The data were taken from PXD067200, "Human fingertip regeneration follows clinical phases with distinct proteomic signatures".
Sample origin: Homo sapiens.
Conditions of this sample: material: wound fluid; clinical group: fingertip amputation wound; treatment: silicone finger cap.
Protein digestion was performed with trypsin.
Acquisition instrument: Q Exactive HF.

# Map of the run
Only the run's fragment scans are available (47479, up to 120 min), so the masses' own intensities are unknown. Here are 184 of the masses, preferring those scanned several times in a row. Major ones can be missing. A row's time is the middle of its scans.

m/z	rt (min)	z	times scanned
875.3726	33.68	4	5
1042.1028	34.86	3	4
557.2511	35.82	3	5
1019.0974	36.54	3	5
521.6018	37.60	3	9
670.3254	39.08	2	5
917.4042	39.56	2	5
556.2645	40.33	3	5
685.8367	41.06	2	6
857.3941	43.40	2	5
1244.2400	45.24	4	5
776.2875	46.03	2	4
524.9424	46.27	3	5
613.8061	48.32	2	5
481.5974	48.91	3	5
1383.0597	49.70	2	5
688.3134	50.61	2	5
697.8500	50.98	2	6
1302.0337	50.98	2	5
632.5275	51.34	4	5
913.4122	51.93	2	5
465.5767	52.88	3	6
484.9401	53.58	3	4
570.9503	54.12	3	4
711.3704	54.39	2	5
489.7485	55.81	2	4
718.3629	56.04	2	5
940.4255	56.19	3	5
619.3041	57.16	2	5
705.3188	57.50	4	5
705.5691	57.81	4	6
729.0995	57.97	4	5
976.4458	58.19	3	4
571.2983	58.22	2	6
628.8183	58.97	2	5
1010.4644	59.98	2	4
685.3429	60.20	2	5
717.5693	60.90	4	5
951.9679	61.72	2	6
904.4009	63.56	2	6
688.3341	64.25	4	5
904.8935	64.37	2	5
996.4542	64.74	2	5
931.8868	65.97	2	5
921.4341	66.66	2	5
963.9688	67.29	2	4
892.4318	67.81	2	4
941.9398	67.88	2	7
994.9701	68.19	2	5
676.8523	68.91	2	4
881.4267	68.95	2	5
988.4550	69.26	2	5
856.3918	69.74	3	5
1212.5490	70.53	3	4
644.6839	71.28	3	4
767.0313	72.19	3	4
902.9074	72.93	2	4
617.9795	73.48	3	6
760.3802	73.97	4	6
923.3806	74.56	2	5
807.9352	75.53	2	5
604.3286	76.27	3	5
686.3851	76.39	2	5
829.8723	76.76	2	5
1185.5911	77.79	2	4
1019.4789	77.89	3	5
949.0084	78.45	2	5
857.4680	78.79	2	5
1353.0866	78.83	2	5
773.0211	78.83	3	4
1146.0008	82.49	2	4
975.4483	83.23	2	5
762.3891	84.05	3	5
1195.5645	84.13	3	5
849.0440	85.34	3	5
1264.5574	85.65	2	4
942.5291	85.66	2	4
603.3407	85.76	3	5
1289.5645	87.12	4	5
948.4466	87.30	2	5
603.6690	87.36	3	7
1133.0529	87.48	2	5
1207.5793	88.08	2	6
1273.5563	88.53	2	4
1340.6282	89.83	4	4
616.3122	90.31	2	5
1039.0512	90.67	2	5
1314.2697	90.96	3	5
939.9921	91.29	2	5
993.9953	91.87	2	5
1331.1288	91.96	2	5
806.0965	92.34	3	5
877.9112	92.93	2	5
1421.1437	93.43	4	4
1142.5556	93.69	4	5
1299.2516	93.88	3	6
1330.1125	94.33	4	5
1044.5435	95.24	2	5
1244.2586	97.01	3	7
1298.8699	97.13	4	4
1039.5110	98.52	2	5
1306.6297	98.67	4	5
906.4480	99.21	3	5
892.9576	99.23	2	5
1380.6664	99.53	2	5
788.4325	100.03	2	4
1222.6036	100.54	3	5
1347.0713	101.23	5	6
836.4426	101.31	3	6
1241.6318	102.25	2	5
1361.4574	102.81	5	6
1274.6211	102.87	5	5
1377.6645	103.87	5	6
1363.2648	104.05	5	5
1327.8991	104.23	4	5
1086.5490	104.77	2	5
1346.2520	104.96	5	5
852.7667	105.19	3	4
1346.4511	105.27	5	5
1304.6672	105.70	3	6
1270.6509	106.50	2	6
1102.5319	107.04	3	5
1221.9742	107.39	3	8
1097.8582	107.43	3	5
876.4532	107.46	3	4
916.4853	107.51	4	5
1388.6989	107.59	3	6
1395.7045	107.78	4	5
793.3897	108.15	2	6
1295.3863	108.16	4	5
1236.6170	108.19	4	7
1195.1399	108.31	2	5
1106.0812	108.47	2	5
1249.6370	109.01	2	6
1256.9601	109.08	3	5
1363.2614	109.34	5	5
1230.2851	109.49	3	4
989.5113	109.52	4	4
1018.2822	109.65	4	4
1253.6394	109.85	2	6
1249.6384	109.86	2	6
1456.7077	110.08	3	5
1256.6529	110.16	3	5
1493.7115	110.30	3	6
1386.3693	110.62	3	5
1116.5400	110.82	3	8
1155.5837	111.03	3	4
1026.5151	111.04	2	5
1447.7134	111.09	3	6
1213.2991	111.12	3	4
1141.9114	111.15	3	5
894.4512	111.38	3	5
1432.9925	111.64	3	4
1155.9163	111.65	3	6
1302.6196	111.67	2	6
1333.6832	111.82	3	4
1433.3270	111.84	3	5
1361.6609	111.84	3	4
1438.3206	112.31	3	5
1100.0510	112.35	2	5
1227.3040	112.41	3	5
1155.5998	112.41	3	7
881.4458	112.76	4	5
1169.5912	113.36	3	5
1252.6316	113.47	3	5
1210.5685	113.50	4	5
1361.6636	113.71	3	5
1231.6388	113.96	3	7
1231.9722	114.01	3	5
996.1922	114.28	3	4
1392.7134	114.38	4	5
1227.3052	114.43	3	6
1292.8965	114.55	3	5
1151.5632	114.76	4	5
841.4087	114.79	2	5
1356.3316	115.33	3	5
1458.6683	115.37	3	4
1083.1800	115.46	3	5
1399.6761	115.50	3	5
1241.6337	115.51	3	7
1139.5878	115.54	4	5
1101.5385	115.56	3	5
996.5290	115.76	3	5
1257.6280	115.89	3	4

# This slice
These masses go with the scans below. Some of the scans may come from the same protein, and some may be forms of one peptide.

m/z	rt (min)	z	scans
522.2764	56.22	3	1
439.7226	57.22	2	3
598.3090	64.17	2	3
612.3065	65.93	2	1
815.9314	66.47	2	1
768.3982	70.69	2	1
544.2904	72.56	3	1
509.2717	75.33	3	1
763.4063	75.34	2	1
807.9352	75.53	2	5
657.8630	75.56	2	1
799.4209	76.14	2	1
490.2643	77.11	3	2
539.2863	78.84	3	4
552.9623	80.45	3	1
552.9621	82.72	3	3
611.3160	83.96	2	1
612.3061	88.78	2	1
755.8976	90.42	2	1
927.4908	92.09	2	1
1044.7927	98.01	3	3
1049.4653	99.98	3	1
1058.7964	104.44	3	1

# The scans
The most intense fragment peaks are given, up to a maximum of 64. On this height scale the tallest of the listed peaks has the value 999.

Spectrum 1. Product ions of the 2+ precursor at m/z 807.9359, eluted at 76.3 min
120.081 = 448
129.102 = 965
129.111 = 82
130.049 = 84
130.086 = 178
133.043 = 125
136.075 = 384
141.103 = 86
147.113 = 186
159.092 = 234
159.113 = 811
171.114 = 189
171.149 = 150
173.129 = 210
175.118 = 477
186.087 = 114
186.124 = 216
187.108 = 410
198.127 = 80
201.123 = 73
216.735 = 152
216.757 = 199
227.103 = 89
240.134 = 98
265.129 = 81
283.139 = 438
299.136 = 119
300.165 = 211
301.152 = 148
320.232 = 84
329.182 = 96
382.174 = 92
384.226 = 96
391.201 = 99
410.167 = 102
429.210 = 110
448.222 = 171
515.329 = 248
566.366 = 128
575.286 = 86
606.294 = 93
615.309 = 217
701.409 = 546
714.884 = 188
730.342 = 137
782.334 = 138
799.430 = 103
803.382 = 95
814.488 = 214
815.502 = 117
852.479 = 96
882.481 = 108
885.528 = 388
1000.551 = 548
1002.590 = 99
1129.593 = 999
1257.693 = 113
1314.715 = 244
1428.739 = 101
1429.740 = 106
First choice: SVNGKEDAIWNLLR
Confidence in the match: firm
Ions assigned: y9+ (1129.593), a2+ (159.113), y8+ (1000.551), y5+ (701.409), y1+ (175.118), b3-H2O+ (283.139), b2+ (187.108), y7+ (885.528), y4+ (515.329), y11+ (1314.715), immonium W (159.092), b6+ (615.309), GK internal (186.124), y6+ (814.488), NGK internal (300.165), y12++ (714.884), b3+ (301.152), b7+ (730.342), y10+ (1257.693), NGKE internal (429.210), y12+ M+1 (1429.740), parent-NH3++ (799.430), y12+ (1428.739)

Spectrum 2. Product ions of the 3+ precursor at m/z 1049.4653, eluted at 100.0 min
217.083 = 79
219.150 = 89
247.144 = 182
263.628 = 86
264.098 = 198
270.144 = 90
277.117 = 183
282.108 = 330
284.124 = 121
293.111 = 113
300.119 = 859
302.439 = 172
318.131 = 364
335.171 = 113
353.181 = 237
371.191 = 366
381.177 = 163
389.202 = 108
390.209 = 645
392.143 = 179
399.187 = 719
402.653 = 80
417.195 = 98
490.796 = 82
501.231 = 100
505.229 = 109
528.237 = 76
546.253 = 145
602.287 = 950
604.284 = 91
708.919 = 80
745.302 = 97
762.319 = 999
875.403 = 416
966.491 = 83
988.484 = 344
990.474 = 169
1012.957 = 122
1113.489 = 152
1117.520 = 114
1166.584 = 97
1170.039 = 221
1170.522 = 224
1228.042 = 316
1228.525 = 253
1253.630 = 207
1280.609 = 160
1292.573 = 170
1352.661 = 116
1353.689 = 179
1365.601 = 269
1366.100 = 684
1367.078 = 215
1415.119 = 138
First choice: no peptide assigned

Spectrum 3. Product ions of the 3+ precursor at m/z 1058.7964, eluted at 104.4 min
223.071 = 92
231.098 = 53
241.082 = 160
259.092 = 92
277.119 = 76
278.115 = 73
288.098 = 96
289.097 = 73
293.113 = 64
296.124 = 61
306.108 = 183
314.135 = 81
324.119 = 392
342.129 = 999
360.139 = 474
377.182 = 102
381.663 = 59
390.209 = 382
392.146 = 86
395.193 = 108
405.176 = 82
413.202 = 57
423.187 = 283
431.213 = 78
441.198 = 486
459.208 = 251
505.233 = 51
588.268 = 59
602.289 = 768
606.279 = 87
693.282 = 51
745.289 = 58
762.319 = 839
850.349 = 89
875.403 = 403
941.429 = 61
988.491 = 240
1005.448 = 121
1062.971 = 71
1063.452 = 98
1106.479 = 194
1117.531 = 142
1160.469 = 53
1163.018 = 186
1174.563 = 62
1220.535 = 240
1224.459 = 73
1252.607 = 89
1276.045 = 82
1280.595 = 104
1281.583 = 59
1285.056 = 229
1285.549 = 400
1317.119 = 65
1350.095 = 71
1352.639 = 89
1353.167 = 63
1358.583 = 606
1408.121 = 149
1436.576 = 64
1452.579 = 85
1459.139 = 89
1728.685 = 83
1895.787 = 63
First choice: [Acetyl]-ESTVFEDLSDEAERDEYELLC[Carbamidomethyl]PDNTR
Confidence in the match: good
Ions assigned: b3-H2O+ (342.129), y6+ (762.319), y5+ (602.289), y22++ (1358.583), b4-H2O+ (441.198), b3+ (360.139), y7+ (875.403), y21++ M+1 (1285.549), y3+ (390.209), b4+ (459.208), y20++ (1220.535), y8+ (988.491), y21++ (1285.056), y18++ (1106.479), y19++ (1163.018), b2-H2O+ (241.082), y23++ (1408.121), y9+ (1117.531), y16++ (1005.448), y10+ (1280.595), b2+ (259.092), b7+ (850.349), b5+ (606.279), FED internal (392.146), y21-H2O++ (1276.045), a4+ (431.213), FE internal (277.119), y17++ (1062.971), EY internal (293.113), y6++ (381.663), b5-H2O+ (588.268), y6-NH3+ (745.289), a2+ (231.098), y4+ (505.233)

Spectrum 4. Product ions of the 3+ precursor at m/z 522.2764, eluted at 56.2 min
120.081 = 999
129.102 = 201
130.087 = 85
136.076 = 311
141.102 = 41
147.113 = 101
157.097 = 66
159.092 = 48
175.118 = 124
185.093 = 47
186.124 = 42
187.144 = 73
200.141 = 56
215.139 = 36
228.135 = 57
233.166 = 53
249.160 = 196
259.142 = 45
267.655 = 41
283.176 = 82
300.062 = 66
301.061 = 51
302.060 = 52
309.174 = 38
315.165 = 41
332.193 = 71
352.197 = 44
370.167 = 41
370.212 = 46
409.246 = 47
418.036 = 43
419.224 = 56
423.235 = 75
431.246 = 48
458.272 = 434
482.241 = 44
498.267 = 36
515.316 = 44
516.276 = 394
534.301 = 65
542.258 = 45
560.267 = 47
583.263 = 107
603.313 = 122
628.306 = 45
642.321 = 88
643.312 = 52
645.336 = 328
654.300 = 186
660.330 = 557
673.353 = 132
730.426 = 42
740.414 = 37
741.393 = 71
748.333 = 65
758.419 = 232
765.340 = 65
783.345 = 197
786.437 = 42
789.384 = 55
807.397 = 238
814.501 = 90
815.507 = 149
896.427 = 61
First choice: SPK[Carbamidomethyl]FQLFGSPSGQK
Confidence in the match: fair
Other candidates: [Carbamidomethyl]-SPKFQLFGSPSGQK - speculative
Ions assigned for the leading candidate: immonium F (120.081), y7+ (660.330), y5+ (516.276), b5+ (645.336), y8+ (807.397), b6+ (758.419), y1-H2O+ (129.102), y6+ (603.313), y1+ (147.113), y7-H2O+ (642.321), y1-NH3+ (130.087), PK[Carbamidomethyl] internal (283.176), y3+ (332.193), b6-NH3+ (741.393), a2+ (157.097), y4+ (419.224), y8-H2O+ (789.384), y7-NH3+ (643.312), b2+ (185.093), b3+ (370.212), b4++ (259.142), b5-NH3+ (628.306), b3-H2O+ (352.197), a6+ (730.426), y3-NH3+ (315.165), b6-H2O+ (740.414), y5-H2O+ (498.267)

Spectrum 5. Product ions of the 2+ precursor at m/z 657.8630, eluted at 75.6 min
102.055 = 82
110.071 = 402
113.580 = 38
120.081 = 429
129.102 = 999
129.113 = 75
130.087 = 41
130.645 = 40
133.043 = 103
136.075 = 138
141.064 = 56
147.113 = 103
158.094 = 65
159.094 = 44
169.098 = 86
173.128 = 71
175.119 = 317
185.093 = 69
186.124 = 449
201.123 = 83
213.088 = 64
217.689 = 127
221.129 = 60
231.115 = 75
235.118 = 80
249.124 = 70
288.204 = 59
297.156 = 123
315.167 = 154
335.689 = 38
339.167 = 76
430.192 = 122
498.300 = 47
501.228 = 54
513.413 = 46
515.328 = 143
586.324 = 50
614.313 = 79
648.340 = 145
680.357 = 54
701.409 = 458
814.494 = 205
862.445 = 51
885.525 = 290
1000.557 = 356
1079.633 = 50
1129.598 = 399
Compared with scan 1, the neutral mass is about 300.15 Da lighter. The peaks in common include that scan's y1+, y4+, y5+, y6+, y7+, y8+ and y9+. Shifted by that mass: that scan's b6+ to 315.167 (b3+ here), b7+ to 430.192 (b4+ here).
First choice: GKEDAIWNLLR
Confidence in the match: firm
Ions assigned: y5+ (701.409), b2+ (186.124), y9+ (1129.598), y8+ (1000.557), y1+ (175.119), y7+ (885.525), y6+ (814.494), b3+ (315.167), y4+ (515.328), b3-H2O+ (297.156), b4+ (430.192), b2-NH3+ (169.098), immonium E (102.055), b6+ (614.313), immonium R (129.113), y1-NH3+ (158.094), y2+ (288.204), b5+ (501.228), y4-NH3+ (498.300), immonium W (159.094)

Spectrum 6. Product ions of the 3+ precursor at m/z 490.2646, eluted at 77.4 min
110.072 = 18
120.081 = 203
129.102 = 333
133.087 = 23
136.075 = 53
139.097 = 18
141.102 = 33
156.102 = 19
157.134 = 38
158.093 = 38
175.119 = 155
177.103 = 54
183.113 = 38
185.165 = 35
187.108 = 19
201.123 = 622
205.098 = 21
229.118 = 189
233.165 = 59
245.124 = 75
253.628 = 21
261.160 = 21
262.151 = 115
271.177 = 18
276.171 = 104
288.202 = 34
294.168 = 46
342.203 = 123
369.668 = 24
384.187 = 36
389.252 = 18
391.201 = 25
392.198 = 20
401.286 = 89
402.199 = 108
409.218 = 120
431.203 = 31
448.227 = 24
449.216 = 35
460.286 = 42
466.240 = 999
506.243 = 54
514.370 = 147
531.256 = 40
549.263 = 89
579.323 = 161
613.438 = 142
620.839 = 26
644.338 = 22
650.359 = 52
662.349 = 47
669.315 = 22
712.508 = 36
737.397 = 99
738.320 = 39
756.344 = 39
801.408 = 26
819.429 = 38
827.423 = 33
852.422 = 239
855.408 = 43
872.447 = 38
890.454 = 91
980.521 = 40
First choice: DLLFKDSAIGFSR
Confidence in the match: firm
Ions assigned: y4+ (466.240), a2+ (201.123), y8+ (852.422), immonium F (120.081), b2+ (229.118), y5+ (579.323), y1+ (175.119), b3+ (342.203), y3+ (409.218), y2+ (262.151), KDSA internal (402.199), FK internal (276.171), y7+ (737.397), b8+ (890.454), y2-NH3+ (245.124), LF-CO internal (233.165), GF-CO internal (177.103), y6+ (650.359), y9+ (980.521), b7+ (819.429), y1-NH3+ (158.093), b8-H2O+ (872.447), y4-NH3+ (449.216), y11++ (620.839), b7-H2O+ (801.408), FKD internal (391.201), y4-H2O+ (448.227), GF internal (205.098), LF internal (261.160), y3-NH3+ (392.198)
Likely interfering peptide: RHPDYSVVLLLR (3+, m/z 489.95): y2+ (288.202), b2+ (294.168), y3+ (401.286), y4+ (514.370), y5+ (613.438), b5+ (669.315), y6+ (712.508), b6+ (756.344), b7+ (855.408)

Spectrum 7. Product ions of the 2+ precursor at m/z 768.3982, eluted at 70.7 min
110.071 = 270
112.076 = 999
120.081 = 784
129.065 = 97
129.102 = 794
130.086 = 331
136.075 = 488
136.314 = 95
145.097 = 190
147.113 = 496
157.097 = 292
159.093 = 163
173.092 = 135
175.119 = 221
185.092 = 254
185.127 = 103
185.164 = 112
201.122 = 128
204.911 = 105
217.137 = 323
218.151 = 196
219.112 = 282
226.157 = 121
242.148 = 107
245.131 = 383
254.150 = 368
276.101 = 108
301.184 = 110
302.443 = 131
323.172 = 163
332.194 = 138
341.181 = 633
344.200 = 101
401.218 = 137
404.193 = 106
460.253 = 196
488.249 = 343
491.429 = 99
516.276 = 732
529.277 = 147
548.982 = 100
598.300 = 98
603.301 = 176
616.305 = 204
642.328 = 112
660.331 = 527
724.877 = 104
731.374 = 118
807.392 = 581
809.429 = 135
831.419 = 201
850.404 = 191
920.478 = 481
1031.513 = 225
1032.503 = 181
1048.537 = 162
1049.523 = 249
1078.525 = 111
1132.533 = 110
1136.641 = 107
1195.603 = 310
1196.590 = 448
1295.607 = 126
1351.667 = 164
First choice: SPK[Formyl]FQLFGSPSGQK
Confidence in the match: good
Ions assigned: y1-H2O+ (129.102), immonium F (120.081), y5+ (516.276), b3+ (341.181), y8+ (807.392), y7+ (660.331), y1+ (147.113), y9+ (920.478), PK[Formyl] internal (254.150), b4+ (488.249), y1-NH3+ (130.086), y11+ (1195.603), a2+ (157.097), b2+ (185.092), y10-NH3+ (1031.513), b5+ (616.305), a4+ (460.253), y6+ (603.301), b3-H2O+ (323.172), y10+ (1048.537), PK[Formyl]FQ internal (529.277), y3+ (332.194), y4-H2O+ (401.218), y7-H2O+ (642.328), QL internal (242.148), y13++ (724.877), y11++ (598.300)

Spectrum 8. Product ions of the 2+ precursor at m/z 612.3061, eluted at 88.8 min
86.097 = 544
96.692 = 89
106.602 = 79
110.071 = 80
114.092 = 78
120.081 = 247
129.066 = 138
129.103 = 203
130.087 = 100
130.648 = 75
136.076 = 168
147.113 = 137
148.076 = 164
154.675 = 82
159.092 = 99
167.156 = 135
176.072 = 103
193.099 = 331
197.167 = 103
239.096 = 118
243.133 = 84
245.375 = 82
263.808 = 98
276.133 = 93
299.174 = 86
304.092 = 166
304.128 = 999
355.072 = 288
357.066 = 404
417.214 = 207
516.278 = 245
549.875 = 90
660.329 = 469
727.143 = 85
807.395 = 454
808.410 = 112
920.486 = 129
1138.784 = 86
Compared with scan 7, the neutral mass is about 312.18 Da lighter. Recurring here: that scan's y1+, y5+, y7+, y8+ and y9+. Shifted by that mass: that scan's b5+ to 304.128 (b2+ here).
First choice: [Formyl]-FQLFGSPSGQK
Confidence in the match: good
Ions assigned: b2+ (304.128), immonium L/I (86.097), y7+ (660.329), y8+ (807.395), immonium F (120.081), y5+ (516.278), b3+ (417.214), y1-H2O+ (129.103), a1+ (148.076), y1+ (147.113), y9+ (920.486), b1+ (176.072), y1-NH3+ (130.087), a2+ (276.133)

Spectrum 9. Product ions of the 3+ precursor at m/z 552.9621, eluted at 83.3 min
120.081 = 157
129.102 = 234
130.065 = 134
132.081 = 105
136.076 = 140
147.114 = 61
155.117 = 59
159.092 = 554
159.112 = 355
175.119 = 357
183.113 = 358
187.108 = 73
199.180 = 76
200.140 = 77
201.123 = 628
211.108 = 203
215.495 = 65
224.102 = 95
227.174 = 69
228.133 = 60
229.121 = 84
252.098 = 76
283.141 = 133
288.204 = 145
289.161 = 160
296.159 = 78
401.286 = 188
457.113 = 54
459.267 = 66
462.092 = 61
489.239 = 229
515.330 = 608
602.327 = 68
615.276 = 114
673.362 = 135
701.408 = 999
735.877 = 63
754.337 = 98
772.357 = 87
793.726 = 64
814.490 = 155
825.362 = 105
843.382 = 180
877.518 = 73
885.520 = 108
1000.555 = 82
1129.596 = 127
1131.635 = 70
Compared with scan 1, this peptide measures about 42.01 Da heavier. Recurring here: that scan's y1+, y4+, y5+, y6+, y7+, y8+ and y9+. Shifted by that mass: that scan's b2+ to 229.121.
First choice: [Acetyl]-SVNGKEDAIWNLLR
Confidence in the match: fair
Other candidates: SVNGK[Acetyl]EDAIWNLLR - speculative
Ions assigned for the leading candidate: y5+ (701.408), a2+ (201.123), y4+ (515.330), immonium W (159.092), y1+ (175.119), b2-H2O+ (211.108), y3+ (401.286), b8+ (843.382), y6+ (814.490), y2+ (288.204), y9+ (1129.596), y7+ (885.520), b7-H2O+ (754.337), b2+ (229.121), y8+ (1000.555), NL-CO internal (200.140), LL-CO internal (199.180), LL internal (227.174), NL internal (228.133)

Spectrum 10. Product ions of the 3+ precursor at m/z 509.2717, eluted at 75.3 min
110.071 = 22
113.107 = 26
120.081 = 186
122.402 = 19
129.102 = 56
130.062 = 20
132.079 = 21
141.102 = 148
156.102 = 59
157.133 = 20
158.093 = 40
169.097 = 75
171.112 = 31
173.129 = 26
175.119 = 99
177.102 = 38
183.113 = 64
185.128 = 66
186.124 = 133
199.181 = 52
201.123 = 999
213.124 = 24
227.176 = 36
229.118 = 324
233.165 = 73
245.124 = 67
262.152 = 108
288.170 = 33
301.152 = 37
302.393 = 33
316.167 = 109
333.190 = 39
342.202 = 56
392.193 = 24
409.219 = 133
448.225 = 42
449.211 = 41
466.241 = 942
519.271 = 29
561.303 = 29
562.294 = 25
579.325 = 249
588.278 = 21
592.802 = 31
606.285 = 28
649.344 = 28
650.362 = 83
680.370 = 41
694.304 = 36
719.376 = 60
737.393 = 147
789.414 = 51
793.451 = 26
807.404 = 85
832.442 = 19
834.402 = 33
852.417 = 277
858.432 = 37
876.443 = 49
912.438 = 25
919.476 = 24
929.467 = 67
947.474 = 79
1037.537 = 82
Relative to scan 6, the neutral mass is about 57.02 Da heavier. Recurring here: scan 6's y1+, y2+, y3+, y4+, y5+, y6+, y7+ and y8+. Moved by the same mass, divided by the ion's charge: scan 6's b7+ to 876.443, b8+ to 947.474, y9+ to 1037.537, y11++ to 649.344.
First choice: DLLFK[Carbamidomethyl]DSAIGFSR
Confidence in the match: good
Ions assigned: a2+ (201.123), y4+ (466.241), b2+ (229.118), y8+ (852.417), y5+ (579.325), immonium F (120.081), y7+ (737.393), y3+ (409.219), y2+ (262.152), y1+ (175.119), y6+ (650.362), y9+ (1037.537), b8+ (947.474), b8-H2O+ (929.467), y2-NH3+ (245.124), AI internal (185.128), y7-H2O+ (719.376), b3+ (342.202), LL-CO internal (199.181), b6+ (789.414), b7+ (876.443), y4-H2O+ (448.225), y4-NH3+ (449.211), y1-NH3+ (158.093), FK[Carbamidomethyl] internal (333.190), K[Carbamidomethyl]D internal (301.152), b7-H2O+ (858.432), LL internal (227.176), y8-H2O+ (834.402), y10++ (592.802), IG internal (171.112), y9++ (519.271), LFK[Carbamidomethyl]D internal (561.303), y11++ (649.344), y5-NH3+ (562.294), y3-NH3+ (392.193), AI-CO internal (157.133)

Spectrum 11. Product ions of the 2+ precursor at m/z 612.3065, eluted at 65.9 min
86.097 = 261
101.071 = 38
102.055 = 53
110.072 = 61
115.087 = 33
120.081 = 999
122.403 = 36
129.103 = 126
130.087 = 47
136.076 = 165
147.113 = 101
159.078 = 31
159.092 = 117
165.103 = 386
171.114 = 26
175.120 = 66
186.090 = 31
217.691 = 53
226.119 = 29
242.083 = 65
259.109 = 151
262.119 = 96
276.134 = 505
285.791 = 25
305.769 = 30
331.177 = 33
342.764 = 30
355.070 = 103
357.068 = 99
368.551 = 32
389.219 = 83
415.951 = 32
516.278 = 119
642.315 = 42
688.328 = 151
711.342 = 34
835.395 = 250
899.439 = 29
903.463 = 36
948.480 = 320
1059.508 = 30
First choice: FQLFGS[Formyl]PSGQK
Confidence in the match: good
Ions assigned: immonium F (120.081), b2+ (276.134), y9+ (948.480), immonium L/I (86.097), y8+ (835.395), b2-NH3+ (259.109), y7+ (688.328), y1-H2O+ (129.103), y5+ (516.278), y1+ (147.113), b3+ (389.219), y1-NH3+ (130.087), immonium Q (101.071)

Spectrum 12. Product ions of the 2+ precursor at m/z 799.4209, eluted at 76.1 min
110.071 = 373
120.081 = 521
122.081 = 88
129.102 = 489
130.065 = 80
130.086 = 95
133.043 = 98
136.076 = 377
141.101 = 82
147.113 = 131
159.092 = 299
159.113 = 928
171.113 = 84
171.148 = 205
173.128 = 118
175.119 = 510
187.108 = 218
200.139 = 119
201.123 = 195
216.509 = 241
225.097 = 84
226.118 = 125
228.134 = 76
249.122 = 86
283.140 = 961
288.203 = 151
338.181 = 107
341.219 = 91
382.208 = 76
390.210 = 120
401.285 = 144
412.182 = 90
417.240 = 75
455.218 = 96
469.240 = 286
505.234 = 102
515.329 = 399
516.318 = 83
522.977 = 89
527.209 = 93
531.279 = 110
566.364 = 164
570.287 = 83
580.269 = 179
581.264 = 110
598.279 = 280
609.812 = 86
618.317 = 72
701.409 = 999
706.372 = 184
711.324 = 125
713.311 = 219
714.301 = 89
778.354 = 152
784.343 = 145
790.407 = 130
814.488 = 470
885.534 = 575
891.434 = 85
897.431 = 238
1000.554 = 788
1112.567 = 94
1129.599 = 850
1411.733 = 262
Relative to scan 1, the neutral mass is about 17.03 Da lighter. Shared peaks include that scan's b2+, y1+, y4+, y5+, y6+, y7+, y8+ and y9+. Shifted by that mass, divided by the ion's charge: that scan's b6+ to 598.279, b7+ to 713.311, y12+ to 1411.733, y12++ to 706.372.
First choice: SVN[Ammonia-loss]GKEDAIWNLLR
Confidence in the match: fair
Ions assigned: y5+ (701.409), N[Ammonia-loss]GK internal (283.140), a2+ (159.113), y9+ (1129.599), y8+ (1000.554), y7+ (885.534), y1+ (175.119), y6+ (814.488), y4+ (515.329), immonium W (159.092), b5+ (469.240), b6+ (598.279), y12+ (1411.733), b9+ (897.431), b7+ (713.311), b2+ (187.108), y12++ (706.372), b6-H2O+ (580.269), y2+ (288.203), b8+ (784.343), y3+ (401.285), parent-H2O++ (790.407), NL-CO internal (200.139), y9-NH3+ (1112.567), NLL internal (341.219), N[Ammonia-loss]GKE internal (412.182), a6+ (570.287), NL internal (228.134), VN[Ammonia-loss]GK internal (382.208)

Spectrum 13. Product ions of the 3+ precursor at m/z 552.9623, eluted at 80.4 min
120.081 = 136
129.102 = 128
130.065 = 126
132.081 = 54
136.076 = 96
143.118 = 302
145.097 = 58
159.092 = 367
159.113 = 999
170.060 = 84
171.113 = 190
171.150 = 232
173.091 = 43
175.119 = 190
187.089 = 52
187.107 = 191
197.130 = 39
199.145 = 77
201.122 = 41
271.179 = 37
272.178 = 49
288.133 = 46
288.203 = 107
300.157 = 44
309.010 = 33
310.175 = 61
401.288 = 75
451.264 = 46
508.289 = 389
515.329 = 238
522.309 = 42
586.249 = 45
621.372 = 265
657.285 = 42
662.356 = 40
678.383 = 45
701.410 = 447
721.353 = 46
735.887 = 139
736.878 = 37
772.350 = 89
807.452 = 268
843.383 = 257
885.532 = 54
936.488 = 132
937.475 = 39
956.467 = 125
First choice: SVNGK[Acetyl]EDAIWNLLR
Confidence in the match: speculative
Other candidates: [Acetyl]-SVNGKEDAIWNLLR - speculative
Ions assigned for the leading candidate: a2+ (159.113), y5+ (701.410), immonium W (159.092), immonium K(ac) (143.118), b8+ (843.383), y4+ (515.329), b2+ (187.107), y1+ (175.119), y12++ (735.887), b9+ (956.467), y2+ (288.203), b7+ (772.350), y3+ (401.288), y7+ (885.532), K[Acetyl]E internal (300.157), y2-NH3+ (271.179)

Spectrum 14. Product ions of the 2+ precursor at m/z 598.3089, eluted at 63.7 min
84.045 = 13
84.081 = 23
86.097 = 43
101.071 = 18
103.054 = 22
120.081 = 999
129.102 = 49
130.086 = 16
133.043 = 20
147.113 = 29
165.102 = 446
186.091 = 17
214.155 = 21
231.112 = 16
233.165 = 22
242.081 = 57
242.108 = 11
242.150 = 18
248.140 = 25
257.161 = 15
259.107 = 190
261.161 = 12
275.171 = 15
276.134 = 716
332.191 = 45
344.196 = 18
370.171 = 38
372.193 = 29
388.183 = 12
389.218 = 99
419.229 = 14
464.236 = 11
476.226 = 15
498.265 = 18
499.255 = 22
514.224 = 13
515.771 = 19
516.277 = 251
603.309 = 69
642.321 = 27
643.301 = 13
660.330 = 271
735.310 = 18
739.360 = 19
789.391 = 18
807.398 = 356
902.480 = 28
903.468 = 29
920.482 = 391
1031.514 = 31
Relative to scan 8, the neutral mass is about 27.99 Da lighter. Shared peaks include scan 8's y1+, y5+, y7+, y8+ and y9+. Moved by the same mass: scan 8's b2+ to 276.134, b3+ to 389.218.
First choice: FQLFGSPSGQK
Confidence in the match: firm
Ions assigned: immonium F (120.081), b2+ (276.134), y9+ (920.482), y8+ (807.398), y7+ (660.330), y5+ (516.277), b2-NH3+ (259.107), b3+ (389.218), y6+ (603.309), y1-H2O+ (129.102), y3+ (332.191), immonium L/I (86.097), PSGQ internal (370.171), y1+ (147.113), b3-NH3+ (372.193), y9-H2O+ (902.480), y7-H2O+ (642.321), a2+ (248.140), immonium K-NH3 (84.081), y5-NH3+ (499.255), LF-CO internal (233.165), QL-CO internal (214.155), y10-H2O++ (515.771), QL internal (242.150), y8-H2O+ (789.391), immonium Q (101.071), y5-H2O+ (498.265), y1-NH3+ (130.086), y2+ (275.171), y2-H2O+ (257.161), y4+ (419.229), y7-NH3+ (643.301), immonium Q-NH3 (84.045), LF internal (261.161)

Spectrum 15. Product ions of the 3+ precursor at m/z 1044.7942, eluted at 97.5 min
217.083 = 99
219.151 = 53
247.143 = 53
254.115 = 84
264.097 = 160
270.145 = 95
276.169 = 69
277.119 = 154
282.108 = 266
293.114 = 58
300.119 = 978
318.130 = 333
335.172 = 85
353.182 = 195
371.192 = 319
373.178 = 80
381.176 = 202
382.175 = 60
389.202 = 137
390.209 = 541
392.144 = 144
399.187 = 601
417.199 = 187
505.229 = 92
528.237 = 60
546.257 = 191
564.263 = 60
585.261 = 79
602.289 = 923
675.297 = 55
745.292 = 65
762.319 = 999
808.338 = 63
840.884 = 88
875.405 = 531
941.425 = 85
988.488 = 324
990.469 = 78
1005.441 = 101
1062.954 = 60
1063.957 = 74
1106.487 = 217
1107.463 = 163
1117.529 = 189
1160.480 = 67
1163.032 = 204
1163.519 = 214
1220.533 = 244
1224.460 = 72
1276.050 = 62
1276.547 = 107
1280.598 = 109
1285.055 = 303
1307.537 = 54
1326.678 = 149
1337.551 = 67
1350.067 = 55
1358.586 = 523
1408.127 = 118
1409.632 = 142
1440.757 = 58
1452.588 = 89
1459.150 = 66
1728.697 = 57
Against scan 3, this peptide measures about 42.01 Da lighter. The peaks in common include that scan's y16++, y17++, y18++, y19++, y20++, y21++, y22++ and y23++. Shifted by that mass: scan 3's b2+ to 217.083, b3+ to 318.130, b4+ to 417.199, b5+ to 564.263, b7+ to 808.338.
First choice: ESTVFEDLSDEAERDEYELLC[Carbamidomethyl]PDNTR
Confidence in the match: firm
Ions assigned: y6+ (762.319), b3-H2O+ (300.119), y5+ (602.289), b4-H2O+ (399.187), y3+ (390.209), y7+ (875.405), y22++ (1358.586), b3+ (318.130), y8+ (988.488), y21++ (1285.055), y20++ (1220.533), y18++ (1106.487), y19++ (1163.032), b5-H2O+ (546.257), y9+ (1117.529), b4+ (417.199), FE internal (277.119), FED internal (392.144), y11+ (1409.632), a4+ (389.202), y23++ (1408.127), y10+ (1280.598), y21-NH3++ (1276.547), y16++ (1005.441), b2+ (217.083), y4+ (505.229), b13+ (1452.588), y13++ (840.884), y3-NH3+ (373.178), y5-NH3+ (585.261), y2+ (276.169), y6-NH3+ (745.292), b7+ (808.338), y21-H2O++ (1276.050), y17++ (1062.954), b5+ (564.263), EY internal (293.114), y22-NH3++ (1350.067), b6-H2O+ (675.297), VF internal (247.143), VF-CO internal (219.151)

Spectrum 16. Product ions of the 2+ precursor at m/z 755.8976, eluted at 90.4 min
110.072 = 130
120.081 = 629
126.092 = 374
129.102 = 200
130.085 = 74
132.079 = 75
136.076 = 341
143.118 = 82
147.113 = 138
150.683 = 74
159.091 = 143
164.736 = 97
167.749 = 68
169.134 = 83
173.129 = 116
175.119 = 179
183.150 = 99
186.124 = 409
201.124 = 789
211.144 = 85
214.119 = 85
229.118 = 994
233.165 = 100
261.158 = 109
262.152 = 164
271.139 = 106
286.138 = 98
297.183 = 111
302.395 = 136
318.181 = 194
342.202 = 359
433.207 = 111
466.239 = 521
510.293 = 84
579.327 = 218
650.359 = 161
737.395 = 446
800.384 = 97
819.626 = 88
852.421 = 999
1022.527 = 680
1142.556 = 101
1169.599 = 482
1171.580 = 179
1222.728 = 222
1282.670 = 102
Compared with scan 10, the neutral mass is about 15.01 Da lighter. Recurring here: that scan's b3+, y1+, y2+, y4+, y5+, y6+, y7+ and y8+. Shifted by that mass: scan 10's y9+ to 1022.527.
First choice: DLLFK[Acetyl]DSAIGFSR
Confidence in the match: good
Ions assigned: y8+ (852.421), b2+ (229.118), a2+ (201.124), y9+ (1022.527), immonium F (120.081), y4+ (466.239), y10+ (1169.599), y7+ (737.395), immonium K(ac)-NH3 (126.092), b3+ (342.202), y5+ (579.327), FK[Acetyl] internal (318.181), y1+ (175.119), y2+ (262.152), y6+ (650.359), FK[Acetyl]D internal (433.207), LF internal (261.158), y11+ (1282.670), LF-CO internal (233.165), K[Acetyl]D internal (286.138), immonium K(ac) (143.118)

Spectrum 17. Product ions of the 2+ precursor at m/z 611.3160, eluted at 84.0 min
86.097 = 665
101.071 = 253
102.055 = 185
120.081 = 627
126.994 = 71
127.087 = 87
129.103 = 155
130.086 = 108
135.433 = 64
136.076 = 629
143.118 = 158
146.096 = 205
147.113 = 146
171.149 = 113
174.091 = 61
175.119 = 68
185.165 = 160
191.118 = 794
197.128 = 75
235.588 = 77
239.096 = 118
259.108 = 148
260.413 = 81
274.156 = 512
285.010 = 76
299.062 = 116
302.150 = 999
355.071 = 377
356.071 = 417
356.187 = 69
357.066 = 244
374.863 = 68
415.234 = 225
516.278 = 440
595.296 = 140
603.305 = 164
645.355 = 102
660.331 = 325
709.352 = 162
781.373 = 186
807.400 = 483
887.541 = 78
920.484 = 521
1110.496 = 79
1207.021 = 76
Compared with scan 14, this peptide measures about 26.01 Da heavier. The peaks in common include that scan's y1+, y5+, y6+, y7+, y8+ and y9+. Shifted by that mass: scan 14's b2+ to 302.150, b3+ to 415.234.
First choice: [Delta:H(2)C(2)]-FQLFGSPSGQK
Confidence in the match: good
Ions assigned: b2+ (302.150), immonium L/I (86.097), immonium F (120.081), y9+ (920.484), a2+ (274.156), y8+ (807.400), y5+ (516.278), y7+ (660.331), immonium Q (101.071), b3+ (415.234), a1+ (146.096), y6+ (603.305), y1-H2O+ (129.103), y1+ (147.113), y1-NH3+ (130.086), b1+ (174.091)

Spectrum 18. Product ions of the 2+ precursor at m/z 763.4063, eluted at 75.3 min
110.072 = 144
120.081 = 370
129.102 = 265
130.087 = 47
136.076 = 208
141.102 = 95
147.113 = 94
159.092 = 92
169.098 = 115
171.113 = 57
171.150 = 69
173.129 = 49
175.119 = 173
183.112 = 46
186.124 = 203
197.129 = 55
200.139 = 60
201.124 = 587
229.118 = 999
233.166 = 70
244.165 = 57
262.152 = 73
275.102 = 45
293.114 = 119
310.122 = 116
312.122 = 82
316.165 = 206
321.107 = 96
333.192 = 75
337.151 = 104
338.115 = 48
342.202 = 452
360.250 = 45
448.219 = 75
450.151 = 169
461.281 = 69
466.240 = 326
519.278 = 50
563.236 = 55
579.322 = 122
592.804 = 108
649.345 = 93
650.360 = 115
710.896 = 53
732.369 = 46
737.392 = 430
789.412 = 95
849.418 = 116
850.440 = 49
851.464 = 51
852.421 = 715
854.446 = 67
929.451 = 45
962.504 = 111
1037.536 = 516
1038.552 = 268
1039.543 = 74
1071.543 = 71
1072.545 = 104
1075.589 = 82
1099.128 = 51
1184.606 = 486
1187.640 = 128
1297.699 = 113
The same neutral mass as scan 10, in a different charge state and at about the same time. Recurring here: that scan's y5+, y6+, y7+, y8+, y9+, y9++, y10++ and y11++.
First choice: DLLFK[Carbamidomethyl]DSAIGFSR
Confidence in the match: good
Ions assigned: b2+ (229.118), y8+ (852.421), a2+ (201.124), y9+ (1037.536), y10+ (1184.606), b3+ (342.202), y7+ (737.392), immonium F (120.081), y4+ (466.240), y1+ (175.119), y5+ (579.322), y6+ (650.360), y11+ (1297.699), y10++ (592.804), b6+ (789.412), y11++ (649.345), FK[Carbamidomethyl]D internal (448.219), FK[Carbamidomethyl] internal (333.192), y2+ (262.152), IG internal (171.113), y9++ (519.278)

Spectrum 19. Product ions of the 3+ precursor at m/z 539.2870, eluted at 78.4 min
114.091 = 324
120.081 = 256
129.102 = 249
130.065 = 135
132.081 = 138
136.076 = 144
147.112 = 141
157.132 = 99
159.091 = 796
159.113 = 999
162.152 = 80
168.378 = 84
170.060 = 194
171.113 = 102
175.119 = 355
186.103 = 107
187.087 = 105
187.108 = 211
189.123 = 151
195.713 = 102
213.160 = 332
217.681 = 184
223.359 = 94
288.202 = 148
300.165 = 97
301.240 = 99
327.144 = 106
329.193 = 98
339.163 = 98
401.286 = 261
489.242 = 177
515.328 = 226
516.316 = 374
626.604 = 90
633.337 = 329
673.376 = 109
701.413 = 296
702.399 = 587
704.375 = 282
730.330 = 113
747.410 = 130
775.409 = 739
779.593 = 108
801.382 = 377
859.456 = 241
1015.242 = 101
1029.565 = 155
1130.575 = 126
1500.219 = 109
Compared with scan 1, this peptide measures about 0.98 Da heavier. Shared peaks include scan 1's b2+, b7+ and y1+. Moved by the same mass: scan 1's y4+ to 516.316, y5+ to 702.399, y9+ to 1130.575.
First choice: SVNGKEDAIWN[Deamidated]LLR
Confidence in the match: firm
Ions assigned: a2+ (159.113), immonium W (159.091), y5+ (702.399), b8+ (801.382), y4+ (516.316), y1+ (175.119), y3+ (401.286), b2+ (187.108), y2+ (288.202), y9+ (1130.575), b7+ (730.330), NGK internal (300.165)

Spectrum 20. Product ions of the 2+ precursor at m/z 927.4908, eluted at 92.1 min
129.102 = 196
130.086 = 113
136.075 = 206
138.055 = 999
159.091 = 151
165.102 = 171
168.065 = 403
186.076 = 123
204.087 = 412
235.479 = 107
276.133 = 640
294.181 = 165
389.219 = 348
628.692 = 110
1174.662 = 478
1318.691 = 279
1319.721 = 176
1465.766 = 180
First choice: FQLFGSPSGQK[Acetyl]DLLFK
Confidence in the match: speculative
Ions assigned: b2+ (276.133), b3+ (389.219), y12+ (1318.691), y1-H2O+ (129.102), y13+ (1465.766), y2+ (294.181), y1-NH3+ (130.086)

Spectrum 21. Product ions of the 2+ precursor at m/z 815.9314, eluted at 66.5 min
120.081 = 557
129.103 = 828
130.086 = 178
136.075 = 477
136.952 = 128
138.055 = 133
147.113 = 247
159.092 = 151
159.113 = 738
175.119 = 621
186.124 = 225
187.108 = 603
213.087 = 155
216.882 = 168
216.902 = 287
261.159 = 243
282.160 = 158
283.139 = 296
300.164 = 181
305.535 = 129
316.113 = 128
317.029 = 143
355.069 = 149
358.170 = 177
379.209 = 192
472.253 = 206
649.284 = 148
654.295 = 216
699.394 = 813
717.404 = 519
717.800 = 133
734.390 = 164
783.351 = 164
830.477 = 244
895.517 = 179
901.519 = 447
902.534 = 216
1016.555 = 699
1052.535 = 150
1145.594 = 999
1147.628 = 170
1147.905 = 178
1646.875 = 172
Relative to scan 1, the neutral mass is about 15.99 Da heavier. The peaks in common include that scan's b2+ and y1+. Moved by the same mass: that scan's y5+ to 717.404, y6+ to 830.477, y7+ to 901.519, y8+ to 1016.555, y9+ to 1145.594.
First choice: SVNGKEDAIW[Oxidation]NLLR
Confidence in the match: fair
Ions assigned: y9+ (1145.594), a2+ (159.113), y8+ (1016.555), y1+ (175.119), b2+ (187.108), y5+ (717.404), y7+ (901.519), b3-H2O+ (283.139), y6+ (830.477), GK internal (186.124), NGK internal (300.164), b4+ (358.170), b8-H2O+ (783.351), immonium W (159.092), EDA internal (316.113)

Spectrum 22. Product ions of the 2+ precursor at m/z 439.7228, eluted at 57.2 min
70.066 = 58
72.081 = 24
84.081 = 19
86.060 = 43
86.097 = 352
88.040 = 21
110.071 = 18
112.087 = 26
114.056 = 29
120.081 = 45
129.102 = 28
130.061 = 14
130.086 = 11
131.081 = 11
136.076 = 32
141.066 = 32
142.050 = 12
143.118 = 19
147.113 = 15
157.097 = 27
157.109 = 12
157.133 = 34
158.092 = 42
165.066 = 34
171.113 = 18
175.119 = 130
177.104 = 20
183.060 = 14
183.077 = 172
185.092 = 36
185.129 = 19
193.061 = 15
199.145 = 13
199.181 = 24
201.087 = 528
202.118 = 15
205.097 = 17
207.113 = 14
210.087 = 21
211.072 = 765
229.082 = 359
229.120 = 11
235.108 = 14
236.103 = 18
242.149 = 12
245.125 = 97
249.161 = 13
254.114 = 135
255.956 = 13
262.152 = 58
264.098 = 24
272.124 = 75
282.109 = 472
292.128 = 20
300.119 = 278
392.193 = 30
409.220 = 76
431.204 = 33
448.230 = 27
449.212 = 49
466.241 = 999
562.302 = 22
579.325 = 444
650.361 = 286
Relative to scan 6, this peptide measures about 590.34 Da lighter. The peaks in common include scan 6's y1+, y2+, y3+, y4+, y5+ and y6+. Moved by the same mass: that scan's b7+ to 229.082 (b2+ here), b8+ to 300.119 (b3+ here).
First choice: [Delta:H(2)C(2)]-DSAIGFSR
Confidence in the match: good
Ions assigned: y4+ (466.241), b2-H2O+ (211.072), a2+ (201.087), b3-H2O+ (282.109), y5+ (579.325), b2+ (229.082), immonium L/I (86.097), y6+ (650.361), b3+ (300.119), y1+ (175.119), y2-NH3+ (245.125), y3+ (409.220), a3+ (272.124), y2+ (262.152), y4-NH3+ (449.212), immonium F (120.081), y1-NH3+ (158.092), AI-CO internal (157.133), y3-NH3+ (392.193), a1+ (114.056), y4-H2O+ (448.230), immonium R-NH3 (112.087), y5-NH3+ (562.302), immonium D (88.040), GFS internal (292.128), GF-CO internal (177.104), AI internal (185.129), IG-CO internal (143.118), IG internal (171.113), GF internal (205.097), FS-CO internal (207.113), FS internal (235.108), y1-H2O+ (157.109), AIG internal (242.149), b1+ (142.050)

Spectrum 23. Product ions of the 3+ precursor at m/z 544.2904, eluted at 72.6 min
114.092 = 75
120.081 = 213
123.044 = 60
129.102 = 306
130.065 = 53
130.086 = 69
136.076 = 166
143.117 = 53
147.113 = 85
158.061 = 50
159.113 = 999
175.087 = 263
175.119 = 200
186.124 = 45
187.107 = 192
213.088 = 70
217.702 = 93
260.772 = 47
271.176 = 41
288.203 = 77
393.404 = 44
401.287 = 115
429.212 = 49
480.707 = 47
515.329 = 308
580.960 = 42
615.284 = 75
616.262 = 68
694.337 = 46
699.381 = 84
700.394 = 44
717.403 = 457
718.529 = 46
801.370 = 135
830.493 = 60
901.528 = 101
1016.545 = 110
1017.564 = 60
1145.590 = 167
Compared with scan 1, this peptide measures about 15.99 Da heavier. The peaks in common include that scan's b2+, y1+ and y4+. Moved by the same mass: that scan's y5+ to 717.403, y6+ to 830.493, y7+ to 901.528, y8+ to 1016.545, y9+ to 1145.590.
First choice: SVNGKEDAIW[Oxidation]NLLR
Confidence in the match: good
Ions assigned: a2+ (159.113), y5+ (717.403), y4+ (515.329), y1+ (175.119), b2+ (187.107), y9+ (1145.590), b8+ (801.370), y3+ (401.287), y8+ (1016.545), y7+ (901.528), y2+ (288.203), y6+ (830.493), NGKE internal (429.212), GK internal (186.124), y2-NH3+ (271.176)

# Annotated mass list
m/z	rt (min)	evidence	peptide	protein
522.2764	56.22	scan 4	SPK[Carbamidomethyl]FQLFGSPSGQK (uncertain)	LTF, if the peptide is right
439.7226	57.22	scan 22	[Delta:H(2)C(2)]-DSAIGFSR	LTF
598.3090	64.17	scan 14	FQLFGSPSGQK	LTF
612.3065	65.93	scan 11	FQLFGS[Formyl]PSGQK	LTF
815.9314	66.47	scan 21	SVNGKEDAIW[Oxidation]NLLR (uncertain)	LTF, if the peptide is right
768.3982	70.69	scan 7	SPK[Formyl]FQLFGSPSGQK	LTF
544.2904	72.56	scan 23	SVNGKEDAIW[Oxidation]NLLR	LTF
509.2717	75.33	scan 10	DLLFK[Carbamidomethyl]DSAIGFSR	LTF
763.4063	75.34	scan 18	DLLFK[Carbamidomethyl]DSAIGFSR	LTF
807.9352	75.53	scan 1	SVNGKEDAIWNLLR	LTF
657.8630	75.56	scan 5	GKEDAIWNLLR	LTF
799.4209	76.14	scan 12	SVN[Ammonia-loss]GKEDAIWNLLR (uncertain)	LTF, if the peptide is right
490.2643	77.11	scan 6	DLLFKDSAIGFSR	LTF
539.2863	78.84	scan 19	SVNGKEDAIWN[Deamidated]LLR	LTF
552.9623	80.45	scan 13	SVNGK[Acetyl]EDAIWNLLR (only a guess)	LTF, if the peptide is right
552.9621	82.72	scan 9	[Acetyl]-SVNGKEDAIWNLLR (site uncertain)	LTF
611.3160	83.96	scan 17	[Delta:H(2)C(2)]-FQLFGSPSGQK	LTF
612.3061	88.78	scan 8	[Formyl]-FQLFGSPSGQK	LTF
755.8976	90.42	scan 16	DLLFK[Acetyl]DSAIGFSR	LTF
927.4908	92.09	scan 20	FQLFGSPSGQK[Acetyl]DLLFK (only a guess)	LTF, if the peptide is right
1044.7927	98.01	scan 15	ESTVFEDLSDEAERDEYELLC[Carbamidomethyl]PDNTR	LTF
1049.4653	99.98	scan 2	unassigned	-
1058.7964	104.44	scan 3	[Acetyl]-ESTVFEDLSDEAERDEYELLC[Carbamidomethyl]PDNTR	LTF

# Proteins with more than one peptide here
- Scans 1, 3, 5, 6, 7, 8, 9, 10, 11, 14, 15, 16, 17, 18, 19, 22 and 23: 7 peptides of Lactotransferrin (LTF, P02788). These scans cover residues 230-255, 278-291 and 302-328 of its 710 residues. Scans 4, 12, 13, 20 and 21 may belong here too.